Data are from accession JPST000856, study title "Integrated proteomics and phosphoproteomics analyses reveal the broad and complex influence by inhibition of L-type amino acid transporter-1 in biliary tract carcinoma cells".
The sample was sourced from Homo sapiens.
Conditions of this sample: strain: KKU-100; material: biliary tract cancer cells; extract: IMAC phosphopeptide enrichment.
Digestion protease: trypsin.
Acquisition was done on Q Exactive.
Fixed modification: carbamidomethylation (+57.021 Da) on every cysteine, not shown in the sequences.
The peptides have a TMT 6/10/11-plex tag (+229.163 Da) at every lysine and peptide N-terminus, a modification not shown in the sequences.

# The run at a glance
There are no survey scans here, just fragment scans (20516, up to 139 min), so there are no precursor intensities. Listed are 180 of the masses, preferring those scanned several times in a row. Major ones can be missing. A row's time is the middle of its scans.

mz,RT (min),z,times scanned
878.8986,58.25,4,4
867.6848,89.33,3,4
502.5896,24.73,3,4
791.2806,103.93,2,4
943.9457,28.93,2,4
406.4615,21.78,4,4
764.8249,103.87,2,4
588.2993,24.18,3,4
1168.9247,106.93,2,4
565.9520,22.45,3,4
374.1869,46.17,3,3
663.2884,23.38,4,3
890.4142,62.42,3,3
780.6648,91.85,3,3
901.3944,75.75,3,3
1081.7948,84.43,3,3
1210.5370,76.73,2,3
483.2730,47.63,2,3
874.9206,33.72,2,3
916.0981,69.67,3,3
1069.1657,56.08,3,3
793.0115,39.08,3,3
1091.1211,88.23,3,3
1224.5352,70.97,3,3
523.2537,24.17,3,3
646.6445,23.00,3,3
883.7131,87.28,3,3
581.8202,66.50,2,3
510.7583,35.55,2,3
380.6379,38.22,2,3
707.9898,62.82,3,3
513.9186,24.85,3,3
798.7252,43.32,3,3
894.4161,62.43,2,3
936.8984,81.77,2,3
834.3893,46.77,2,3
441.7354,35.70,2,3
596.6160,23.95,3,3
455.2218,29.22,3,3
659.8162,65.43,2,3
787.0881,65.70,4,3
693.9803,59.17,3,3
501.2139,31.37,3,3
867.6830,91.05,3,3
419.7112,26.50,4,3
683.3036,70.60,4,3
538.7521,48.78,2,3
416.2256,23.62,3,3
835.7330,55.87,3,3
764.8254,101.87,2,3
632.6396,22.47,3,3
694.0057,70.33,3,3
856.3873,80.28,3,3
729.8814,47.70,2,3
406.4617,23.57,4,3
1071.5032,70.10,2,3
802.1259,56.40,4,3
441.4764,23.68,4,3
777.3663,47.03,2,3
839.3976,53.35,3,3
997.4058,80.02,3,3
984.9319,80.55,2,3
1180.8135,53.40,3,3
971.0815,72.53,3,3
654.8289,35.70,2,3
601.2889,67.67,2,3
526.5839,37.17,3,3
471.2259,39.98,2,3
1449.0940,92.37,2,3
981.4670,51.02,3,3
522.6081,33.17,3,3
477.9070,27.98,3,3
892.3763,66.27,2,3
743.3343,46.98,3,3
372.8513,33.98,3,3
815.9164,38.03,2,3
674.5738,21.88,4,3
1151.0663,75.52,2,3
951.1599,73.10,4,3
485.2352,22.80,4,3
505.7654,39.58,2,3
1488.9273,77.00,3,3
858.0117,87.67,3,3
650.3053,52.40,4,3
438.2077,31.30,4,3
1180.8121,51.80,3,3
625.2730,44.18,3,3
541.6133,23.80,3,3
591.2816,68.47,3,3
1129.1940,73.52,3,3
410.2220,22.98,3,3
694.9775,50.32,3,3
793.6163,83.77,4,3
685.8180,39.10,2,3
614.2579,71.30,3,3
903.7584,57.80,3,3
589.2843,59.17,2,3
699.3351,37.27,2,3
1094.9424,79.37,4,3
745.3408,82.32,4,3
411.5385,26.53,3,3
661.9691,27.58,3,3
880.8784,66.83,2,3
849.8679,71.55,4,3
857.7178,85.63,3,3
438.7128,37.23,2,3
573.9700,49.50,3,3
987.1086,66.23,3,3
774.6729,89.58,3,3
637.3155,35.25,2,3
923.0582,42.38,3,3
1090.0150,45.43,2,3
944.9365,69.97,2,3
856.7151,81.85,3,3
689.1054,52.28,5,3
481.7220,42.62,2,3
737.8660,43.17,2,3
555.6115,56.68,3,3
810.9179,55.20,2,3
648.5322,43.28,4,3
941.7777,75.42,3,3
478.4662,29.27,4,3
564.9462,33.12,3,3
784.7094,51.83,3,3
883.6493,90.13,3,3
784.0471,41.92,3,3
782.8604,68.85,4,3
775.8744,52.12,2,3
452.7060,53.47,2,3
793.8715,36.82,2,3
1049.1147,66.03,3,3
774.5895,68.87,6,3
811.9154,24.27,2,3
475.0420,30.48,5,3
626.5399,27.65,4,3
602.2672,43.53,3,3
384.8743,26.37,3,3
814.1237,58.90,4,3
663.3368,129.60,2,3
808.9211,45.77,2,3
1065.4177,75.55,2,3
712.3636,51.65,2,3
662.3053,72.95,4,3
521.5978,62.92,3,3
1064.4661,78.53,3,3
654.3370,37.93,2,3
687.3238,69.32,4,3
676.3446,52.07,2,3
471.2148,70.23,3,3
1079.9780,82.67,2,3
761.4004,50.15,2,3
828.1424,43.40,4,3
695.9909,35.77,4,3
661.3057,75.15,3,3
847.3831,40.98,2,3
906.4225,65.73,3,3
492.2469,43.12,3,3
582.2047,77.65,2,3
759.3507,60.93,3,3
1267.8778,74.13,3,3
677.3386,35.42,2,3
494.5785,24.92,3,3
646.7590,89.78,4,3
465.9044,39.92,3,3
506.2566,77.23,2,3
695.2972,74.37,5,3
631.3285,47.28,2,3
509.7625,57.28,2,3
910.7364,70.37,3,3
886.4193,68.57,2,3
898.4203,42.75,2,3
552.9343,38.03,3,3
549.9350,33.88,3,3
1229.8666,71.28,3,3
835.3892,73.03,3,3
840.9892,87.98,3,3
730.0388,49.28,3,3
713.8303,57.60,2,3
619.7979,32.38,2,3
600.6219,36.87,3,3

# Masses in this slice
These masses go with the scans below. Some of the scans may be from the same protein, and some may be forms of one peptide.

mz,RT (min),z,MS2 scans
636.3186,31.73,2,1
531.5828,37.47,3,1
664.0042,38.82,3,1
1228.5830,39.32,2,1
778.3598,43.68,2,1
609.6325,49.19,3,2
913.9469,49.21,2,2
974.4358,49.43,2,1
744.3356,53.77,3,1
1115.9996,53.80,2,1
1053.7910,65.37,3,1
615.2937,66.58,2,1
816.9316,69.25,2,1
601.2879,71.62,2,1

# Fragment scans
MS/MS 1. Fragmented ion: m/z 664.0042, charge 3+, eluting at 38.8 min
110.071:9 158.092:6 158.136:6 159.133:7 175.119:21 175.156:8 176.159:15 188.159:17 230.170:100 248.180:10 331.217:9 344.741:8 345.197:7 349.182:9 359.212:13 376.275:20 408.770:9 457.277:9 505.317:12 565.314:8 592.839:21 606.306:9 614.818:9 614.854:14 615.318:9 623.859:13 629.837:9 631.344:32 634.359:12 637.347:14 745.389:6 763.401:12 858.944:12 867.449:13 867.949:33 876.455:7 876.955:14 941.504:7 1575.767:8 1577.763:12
Candidate: EKQS(ph)SEEEEK
Confidence: high, 95%
Lower-ranked matches: none
From: Zinc transporter SLC39A7 (SLC39A7, Q92504)
Marked peaks:
- y1, 376.275
- y2, 505.317
- y3, 634.359
- y4, 763.401
- b1, 359.212
- y4-H2O, 745.389
- b4-H3PO4²⁺, 457.277
- b6-H3PO4²⁺, 565.314
- b7-H3PO4²⁺, 629.837
- a1, 331.217
- prec-H3PO4³⁺, 631.344
- tag ion, 230.170

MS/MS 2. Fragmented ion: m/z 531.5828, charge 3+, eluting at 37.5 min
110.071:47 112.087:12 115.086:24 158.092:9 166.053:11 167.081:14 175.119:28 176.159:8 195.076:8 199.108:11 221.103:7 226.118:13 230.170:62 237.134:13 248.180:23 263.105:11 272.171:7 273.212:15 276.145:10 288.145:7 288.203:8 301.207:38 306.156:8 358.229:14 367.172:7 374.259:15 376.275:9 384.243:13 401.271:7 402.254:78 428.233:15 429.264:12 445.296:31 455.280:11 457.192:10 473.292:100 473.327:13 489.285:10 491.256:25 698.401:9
Candidate: ATAPQTQHVS(ph)PM(ox)
Confidence: high, 90%
Lower-ranked matches: ATAPQT(ph)QHVSPM(ox) - very low, 10%
From: Elongation factor 1-delta (EEF1D, P29692)
Marked peaks under the best match:
- y1, 166.053
- y2, 263.105
- b1, 301.207
- b2, 402.254
- b3, 473.292
- b5, 698.401
- y2-CH4SO, 199.108
- b2-H2O, 384.243
- b3-H2O, 455.280
- a1, 273.212
- a2, 374.259
- a3, 445.296
- internal PQ, 226.118
- internal HV, 237.134
- internal TQH, 367.172
- H immonium, 110.071
- tag ion, 230.170

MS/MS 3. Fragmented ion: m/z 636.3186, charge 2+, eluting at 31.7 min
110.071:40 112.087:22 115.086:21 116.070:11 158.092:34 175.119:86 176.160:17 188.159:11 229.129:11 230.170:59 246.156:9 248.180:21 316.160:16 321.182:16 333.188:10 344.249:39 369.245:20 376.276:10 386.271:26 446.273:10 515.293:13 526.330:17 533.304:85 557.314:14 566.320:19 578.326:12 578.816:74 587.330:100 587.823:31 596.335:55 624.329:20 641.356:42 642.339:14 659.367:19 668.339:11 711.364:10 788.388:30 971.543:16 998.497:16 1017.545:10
Candidate: RAS(ph)DSLSAR
Confidence: high, 90%
Lower-ranked matches: RASDS(ph)LSAR - very low, 5%
From: Phospholipid-transporting ATPase IG (ATP11C, Q8NB49)
Marked peaks under the best match:
- y1, 175.119
- y2, 246.156
- y3, 333.188
- y4, 446.273
- y5, 533.304
- b1, 386.271
- y1-NH3, 158.092
- y2-NH3, 229.129
- y3-NH3, 316.160
- y5-H2O, 515.293
- y8-H3PO4, 788.388
- b3-H3PO4, 526.330
- b4-H3PO4, 641.356
- b4-H3PO4²⁺, 321.182
- prec-H3PO4²⁺, 587.330
- R-NH3 immonium, 112.087
- tag ion, 230.170

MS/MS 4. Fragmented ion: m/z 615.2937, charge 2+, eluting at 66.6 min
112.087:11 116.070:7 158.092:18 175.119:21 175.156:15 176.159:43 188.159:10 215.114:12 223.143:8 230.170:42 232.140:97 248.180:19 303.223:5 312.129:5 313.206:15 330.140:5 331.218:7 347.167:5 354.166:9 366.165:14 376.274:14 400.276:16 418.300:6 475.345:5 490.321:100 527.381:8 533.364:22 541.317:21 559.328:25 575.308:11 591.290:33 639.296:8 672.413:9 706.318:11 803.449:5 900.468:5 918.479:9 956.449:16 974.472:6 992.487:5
Candidate: T(ph)LDIMDGR
Confidence: very high, 99%
Lower-ranked matches: none
From: Protein furry homolog-like (FRYL, O94915)
Marked peaks:
- y1, 175.119
- y2, 232.140
- y3, 347.167
- y5, 591.290
- y6, 706.318
- b3, 639.296
- y1-NH3, 158.092
- y2-NH3, 215.114
- y3-NH3, 330.140
- b3-H3PO4, 541.317
- b6-H3PO4, 900.468
- R-NH3 immonium, 112.087
- tag ion, 230.170

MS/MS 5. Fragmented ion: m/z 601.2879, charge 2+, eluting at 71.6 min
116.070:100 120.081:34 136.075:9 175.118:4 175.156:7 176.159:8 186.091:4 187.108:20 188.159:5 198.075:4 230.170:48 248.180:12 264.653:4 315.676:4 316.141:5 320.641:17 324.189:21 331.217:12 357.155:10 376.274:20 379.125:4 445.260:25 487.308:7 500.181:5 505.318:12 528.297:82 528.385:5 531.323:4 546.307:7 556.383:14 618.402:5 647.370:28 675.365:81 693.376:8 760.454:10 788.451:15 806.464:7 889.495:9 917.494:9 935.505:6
Candidate: TNT(ph)FLEAP
Confidence: very high, 99%
Lower-ranked matches: none
From: PSME3-interacting protein (PSME3IP1, Q9GZU8)
Marked peaks:
- y1, 116.070
- y2, 187.108
- b1, 331.217
- b2, 445.260
- b3-H3PO4, 528.297
- b4-H3PO4, 675.365
- b5-H3PO4, 788.451
- b6-H3PO4, 917.494
- F immonium, 120.081
- tag ion, 230.170

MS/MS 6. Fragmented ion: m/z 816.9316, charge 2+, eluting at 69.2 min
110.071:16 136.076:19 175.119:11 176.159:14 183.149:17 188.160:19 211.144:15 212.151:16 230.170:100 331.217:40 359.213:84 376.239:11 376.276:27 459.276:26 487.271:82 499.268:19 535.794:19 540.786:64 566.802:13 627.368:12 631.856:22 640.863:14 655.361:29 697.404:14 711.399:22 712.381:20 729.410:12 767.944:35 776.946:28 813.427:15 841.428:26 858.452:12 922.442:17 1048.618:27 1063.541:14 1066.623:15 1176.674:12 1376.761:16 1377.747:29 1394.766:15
Candidate: EQPAGERT(ph)PLLL
Confidence: very high, 99%
Lower-ranked matches: none
From: Transmembrane 7 superfamily member 3 (TM7SF3, Q9NS93)
Marked peaks:
- b1, 359.213
- b2, 487.271
- b4, 655.361
- b5, 712.381
- b6, 841.428
- b7²⁺, 499.268
- y10-H3PO4, 1048.618
- y11-H3PO4, 1176.674
- b8-H3PO4²⁺, 540.786
- a1, 331.217
- a2, 459.276
- a4, 627.368
- a6, 813.427
- prec-H3PO4²⁺, 767.944
- internal PL-CO, 183.149
- internal PL, 211.144
- tag ion, 230.170

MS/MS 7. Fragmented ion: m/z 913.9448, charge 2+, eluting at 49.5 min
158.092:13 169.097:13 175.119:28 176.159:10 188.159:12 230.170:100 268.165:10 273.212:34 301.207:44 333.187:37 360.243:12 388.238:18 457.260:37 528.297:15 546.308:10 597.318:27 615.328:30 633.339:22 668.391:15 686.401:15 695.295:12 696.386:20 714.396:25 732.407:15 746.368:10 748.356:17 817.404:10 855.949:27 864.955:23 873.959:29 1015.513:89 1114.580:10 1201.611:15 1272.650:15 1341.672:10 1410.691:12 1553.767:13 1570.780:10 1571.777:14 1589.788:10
Candidate: ASS(ph)ASVPAVGASAEGTR
Confidence: very high, 98%
Lower-ranked matches: none
From: Pantothenate kinase 2, mitochondrial (PANK2, Q9BZ23)
Marked peaks:
- y1, 175.119
- y3, 333.187
- y8, 748.356
- y11, 1015.513
- y12, 1114.580
- y13, 1201.611
- y14, 1272.650
- b1, 301.207
- b2, 388.238
- y1-NH3, 158.092
- y15-H3PO4, 1341.672
- b3-H3PO4, 457.260
- b4-H3PO4, 528.297
- b5-H3PO4, 615.328
- b5-H2O, 695.295
- b6-H3PO4, 714.396
- a1, 273.212
- a2, 360.243
- prec-H3PO4²⁺, 864.955
- internal PA, 169.097
- internal VPA, 268.165
- tag ion, 230.170

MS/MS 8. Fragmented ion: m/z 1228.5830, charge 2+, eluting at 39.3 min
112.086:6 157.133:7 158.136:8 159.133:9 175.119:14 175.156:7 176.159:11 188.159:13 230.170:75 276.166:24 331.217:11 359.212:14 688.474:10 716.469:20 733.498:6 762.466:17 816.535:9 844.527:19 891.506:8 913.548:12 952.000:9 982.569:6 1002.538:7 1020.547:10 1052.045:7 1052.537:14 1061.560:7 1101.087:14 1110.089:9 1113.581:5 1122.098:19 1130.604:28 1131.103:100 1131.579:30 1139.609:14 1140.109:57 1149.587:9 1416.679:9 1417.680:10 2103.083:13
Candidate: EKQS(ph)S(ph)EEEEKETR
Confidence: very high, 99%
Lower-ranked matches: none
From: Zinc transporter SLC39A7 (SLC39A7, Q92504)
Marked peaks:
- y1, 175.119
- y2, 276.166
- y4, 762.466
- y5, 891.506
- y6, 1020.547
- y7, 1149.587
- b1, 359.212
- b2, 716.469
- b3, 844.527
- y6-H2O, 1002.538
- y7-H2O, 1131.579
- b4-H3PO4, 913.548
- a1, 331.217
- a2, 688.474
- a3, 816.535
- R-NH3 immonium, 112.086
- tag ion, 230.170

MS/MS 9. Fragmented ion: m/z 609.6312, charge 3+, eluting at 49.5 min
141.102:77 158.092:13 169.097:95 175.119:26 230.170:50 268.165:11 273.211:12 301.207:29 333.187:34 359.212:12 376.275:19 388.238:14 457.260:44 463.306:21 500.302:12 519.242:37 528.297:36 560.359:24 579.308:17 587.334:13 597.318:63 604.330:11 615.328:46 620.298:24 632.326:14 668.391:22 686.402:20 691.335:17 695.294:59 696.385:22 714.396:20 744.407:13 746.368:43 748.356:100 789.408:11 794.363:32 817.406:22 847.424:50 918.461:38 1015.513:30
Same neutral mass as scan 7, at another charge and at about the same time. The peaks in common include that scan's b1, b2, y1, y3, y8 and y11.
Candidate: ASS(ph)ASVPAVGASAEGTR
Confidence: high, 95%
Lower-ranked matches: none
From: Pantothenate kinase 2, mitochondrial (PANK2, Q9BZ23)
Marked peaks:
- y1, 175.119
- y3, 333.187
- y6, 620.298
- y7, 691.335
- y8, 748.356
- y9, 847.424
- y10, 918.461
- y11, 1015.513
- b1, 301.207
- b2, 388.238
- y1-NH3, 158.092
- b3-H3PO4, 457.260
- b4-H3PO4, 528.297
- b5-H3PO4, 615.328
- b5-H2O, 695.294
- b6-H3PO4, 714.396
- b6-H2O, 794.363
- a1, 273.211
- internal PA-CO, 141.102
- internal PA, 169.097
- internal VPA, 268.165
- tag ion, 230.170

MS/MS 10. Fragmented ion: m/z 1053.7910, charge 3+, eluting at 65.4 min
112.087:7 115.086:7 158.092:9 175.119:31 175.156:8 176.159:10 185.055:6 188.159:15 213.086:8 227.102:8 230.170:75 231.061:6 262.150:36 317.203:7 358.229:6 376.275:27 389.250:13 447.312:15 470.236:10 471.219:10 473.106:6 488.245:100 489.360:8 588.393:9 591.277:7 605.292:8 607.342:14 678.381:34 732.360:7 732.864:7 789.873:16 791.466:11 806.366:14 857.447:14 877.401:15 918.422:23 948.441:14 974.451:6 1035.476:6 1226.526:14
Candidate: QSCLRPFTEDDAADPNDS(ph)DIDPESR
Confidence: high, 90%
Lower-ranked matches: none
From: Phospholipid-transporting ATPase ABCA1 (ABCA1, O95477)
Marked peaks:
- y1, 175.119
- y2, 262.150
- y4, 488.245
- b1, 358.229
- b3, 605.292
- b10²⁺, 732.360
- b11²⁺, 789.873
- b14²⁺, 918.422
- y1-NH3, 158.092
- y4-H2O, 470.236
- y4-NH3, 471.219
- y11-H3PO4, 1226.526
- b5-NH3, 857.447
- internal DP, 213.086
- internal PE, 227.102
- internal DD, 231.061
- R-NH3 immonium, 112.087
- tag ion, 230.170
- b10²⁺ isotope, 732.864

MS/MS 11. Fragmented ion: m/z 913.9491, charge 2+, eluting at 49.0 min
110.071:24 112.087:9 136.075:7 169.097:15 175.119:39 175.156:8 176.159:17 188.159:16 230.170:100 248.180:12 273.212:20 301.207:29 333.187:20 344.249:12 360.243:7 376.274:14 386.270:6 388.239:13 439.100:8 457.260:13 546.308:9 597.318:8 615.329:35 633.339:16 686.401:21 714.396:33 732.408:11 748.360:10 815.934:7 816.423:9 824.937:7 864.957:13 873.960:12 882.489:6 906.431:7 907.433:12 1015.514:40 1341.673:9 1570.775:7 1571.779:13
The same precursor as scan 7. A modification may sit on another residue here, which would move the fragments between the two sites. Shared peaks include that scan's b1, b2, y1, y3, y8 and y11.
Candidate: ASSAS(ph)VPAVGASAEGTR
Confidence: very high, 98%
Lower-ranked matches: none
From: Pantothenate kinase 2, mitochondrial (PANK2, Q9BZ23)
Marked peaks:
- y1, 175.119
- y3, 333.187
- y8, 748.360
- y11, 1015.514
- b1, 301.207
- b2, 388.239
- b4, 546.308
- y15-H3PO4, 1341.673
- b3-H2O, 457.260
- b5-H3PO4, 615.329
- b6-H3PO4, 714.396
- b8-H3PO4, 882.489
- a1, 273.212
- a2, 360.243
- prec-H3PO4²⁺, 864.957
- internal PA, 169.097
- R-NH3 immonium, 112.087
- tag ion, 230.170

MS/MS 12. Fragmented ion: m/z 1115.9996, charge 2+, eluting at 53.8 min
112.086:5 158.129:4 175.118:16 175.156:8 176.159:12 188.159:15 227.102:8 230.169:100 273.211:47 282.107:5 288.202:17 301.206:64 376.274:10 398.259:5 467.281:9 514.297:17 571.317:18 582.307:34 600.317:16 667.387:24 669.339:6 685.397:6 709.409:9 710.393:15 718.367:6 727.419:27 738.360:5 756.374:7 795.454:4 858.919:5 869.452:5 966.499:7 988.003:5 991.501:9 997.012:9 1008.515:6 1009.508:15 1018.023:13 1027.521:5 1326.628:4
Candidate: APSDSSLGT(ph)PS(ph)DGRPELR
Confidence: very low, 25%
Lower-ranked matches: APSDS(ph)SLGT(ph)PSDGRPELR - very low, 25%; APSDSS(ph)LGT(ph)PSDGRPELR - very low, 20%; APSDS(ph)SLGTPS(ph)DGRPELR - very low, 10%
From: Cdc42-interacting protein 4 (TRIP10, Q15642), if the peptide is right
Marked peaks under the best match:
- y1, 175.118
- y2, 288.202
- y4, 514.297
- y6, 727.419
- b1, 301.206
- b2, 398.259
- b4, 600.317
- y6-H2O, 709.409
- y6-NH3, 710.393
- y9-H3PO4, 1008.515
- b3-H2O, 467.281
- b4-H2O, 582.307
- b5-H2O, 669.339
- b6-H2O, 756.374
- b7-H2O, 869.452
- b9-H3PO4, 1027.521
- a1, 273.211
- internal PE, 227.102
- R-NH3 immonium, 112.086
- tag ion, 230.169

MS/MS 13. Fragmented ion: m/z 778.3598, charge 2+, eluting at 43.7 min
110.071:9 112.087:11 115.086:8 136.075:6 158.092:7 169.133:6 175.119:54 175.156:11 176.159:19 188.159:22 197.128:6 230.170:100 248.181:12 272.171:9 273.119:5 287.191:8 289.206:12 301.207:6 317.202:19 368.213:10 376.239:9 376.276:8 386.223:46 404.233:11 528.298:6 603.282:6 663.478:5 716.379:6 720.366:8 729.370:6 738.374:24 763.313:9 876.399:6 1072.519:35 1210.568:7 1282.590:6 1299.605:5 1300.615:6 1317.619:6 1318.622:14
Candidate: SS(ph)PVICAGGQDR
Confidence: very high, 99%
Lower-ranked matches: none
From: Poly(rC)-binding protein 1 (PCBP1, Q15365)
Marked peaks:
- y1, 175.119
- y6, 603.282
- y7, 763.313
- y8, 876.399
- y10, 1072.519
- b1, 317.202
- y1-NH3, 158.092
- y2-NH3, 273.119
- b2-H3PO4, 386.223
- a1, 289.206
- prec-H3PO4²⁺, 729.370
- R-NH3 immonium, 112.087
- tag ion, 230.170

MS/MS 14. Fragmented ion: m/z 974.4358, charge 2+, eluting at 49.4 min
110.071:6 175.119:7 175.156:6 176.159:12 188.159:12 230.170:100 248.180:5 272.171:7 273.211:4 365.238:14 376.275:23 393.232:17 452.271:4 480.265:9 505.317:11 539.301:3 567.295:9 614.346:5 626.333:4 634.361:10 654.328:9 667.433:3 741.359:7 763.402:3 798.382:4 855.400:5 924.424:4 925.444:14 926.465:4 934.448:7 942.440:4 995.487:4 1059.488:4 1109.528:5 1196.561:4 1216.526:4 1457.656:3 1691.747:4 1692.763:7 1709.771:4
Candidate: YSSSSGGS(ph)YEEEK
Confidence: very high, 99%
Lower-ranked matches: none
From: Protein furry homolog-like (FRYL, O94915)
Marked peaks:
- y1, 376.275
- y2, 505.317
- y3, 634.361
- y4, 763.402
- y5, 926.465
- b1, 393.232
- b2, 480.265
- b3, 567.295
- b4, 654.328
- b5, 741.359
- b6, 798.382
- b7, 855.400
- y6-H3PO4, 995.487
- y8-H3PO4, 1109.528
- y9-H3PO4, 1196.561
- y12-H3PO4, 1457.656
- b8-H3PO4, 924.424
- b10-H3PO4, 1216.526
- a1, 365.238
- a2, 452.271
- a3, 539.301
- a4, 626.333
- prec-H3PO4²⁺, 925.444
- tag ion, 230.170

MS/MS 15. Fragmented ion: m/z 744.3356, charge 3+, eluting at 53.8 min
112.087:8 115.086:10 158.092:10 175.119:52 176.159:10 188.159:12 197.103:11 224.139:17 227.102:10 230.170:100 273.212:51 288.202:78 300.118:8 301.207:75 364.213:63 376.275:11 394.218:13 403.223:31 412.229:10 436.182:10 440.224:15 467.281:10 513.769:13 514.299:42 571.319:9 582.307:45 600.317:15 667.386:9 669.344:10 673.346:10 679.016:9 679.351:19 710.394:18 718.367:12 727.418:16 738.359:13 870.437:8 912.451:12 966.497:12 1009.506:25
Candidate: APSDS(ph)S(ph)LGTPSDGRPELR
Confidence: very low, 35%
Lower-ranked matches: APSDS(ph)SLGT(ph)PSDGRPELR - very low, 30%; APSDSS(ph)LGT(ph)PSDGRPELR - very low, 15%
From: Cdc42-interacting protein 4 (TRIP10, Q15642), if the peptide is right
Marked peaks under the best match:
- y1, 175.119
- y2, 288.202
- y4, 514.299
- y6, 727.418
- y6²⁺, 364.213
- y9²⁺, 513.769
- b1, 301.207
- b4, 600.317
- y1-NH3, 158.092
- y6-NH3, 710.394
- y8-NH3, 912.451
- y9-NH3, 1009.506
- b3-H2O, 467.281
- b4-H2O, 582.307
- b5-H3PO4, 669.344
- a1, 273.212
- internal PE, 227.102
- internal PSD, 300.118
- internal GRPE, 440.224
- R-NH3 immonium, 112.087
- tag ion, 230.170

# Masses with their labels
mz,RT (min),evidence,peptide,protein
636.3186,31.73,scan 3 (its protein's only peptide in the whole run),RAS(ph)DSLSAR (site uncertain),ATP11C (rests on one peptide)
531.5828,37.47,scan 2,ATAPQTQHVS(ph)PM(ox) (site uncertain),EEF1D
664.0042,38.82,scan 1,EKQS(ph)SEEEEK,SLC39A7
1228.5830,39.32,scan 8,EKQS(ph)S(ph)EEEEKETR,SLC39A7
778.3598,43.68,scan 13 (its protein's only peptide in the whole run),SS(ph)PVICAGGQDR,PCBP1 (rests on one peptide)
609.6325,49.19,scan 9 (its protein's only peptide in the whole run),ASS(ph)ASVPAVGASAEGTR,PANK2 (rests on one peptide)
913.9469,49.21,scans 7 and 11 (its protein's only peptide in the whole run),ASS(ph)ASVPAVGASAEGTR,PANK2 (rests on one peptide)
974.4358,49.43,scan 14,YSSSSGGS(ph)YEEEK,FRYL
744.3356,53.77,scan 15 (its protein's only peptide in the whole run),APSDS(ph)S(ph)LGTPSDGRPELR (only a guess),"TRIP10, if the peptide is right (rests on one peptide)"
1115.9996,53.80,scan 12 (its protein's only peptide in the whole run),APSDSSLGT(ph)PS(ph)DGRPELR (only a guess),"TRIP10, if the peptide is right (rests on one peptide)"
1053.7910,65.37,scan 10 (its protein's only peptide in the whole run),QSCLRPFTEDDAADPNDS(ph)DIDPESR,ABCA1 (rests on one peptide)
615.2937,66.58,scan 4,T(ph)LDIMDGR,FRYL
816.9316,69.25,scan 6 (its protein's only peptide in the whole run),EQPAGERT(ph)PLLL,TM7SF3 (rests on one peptide)
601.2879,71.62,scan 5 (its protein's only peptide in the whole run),TNT(ph)FLEAP,PSME3IP1 (rests on one peptide)

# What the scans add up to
- Scans 1 and 8: 2 peptides of Zinc transporter SLC39A7 (SLC39A7, Q92504). These scans cover residues 272-284 of its 469 residues.
- Scans 4 and 14: 2 peptides of Protein furry homolog-like (FRYL, O94915). These scans cover residues 1532-1544 and 1959-1966 of its 3013 residues.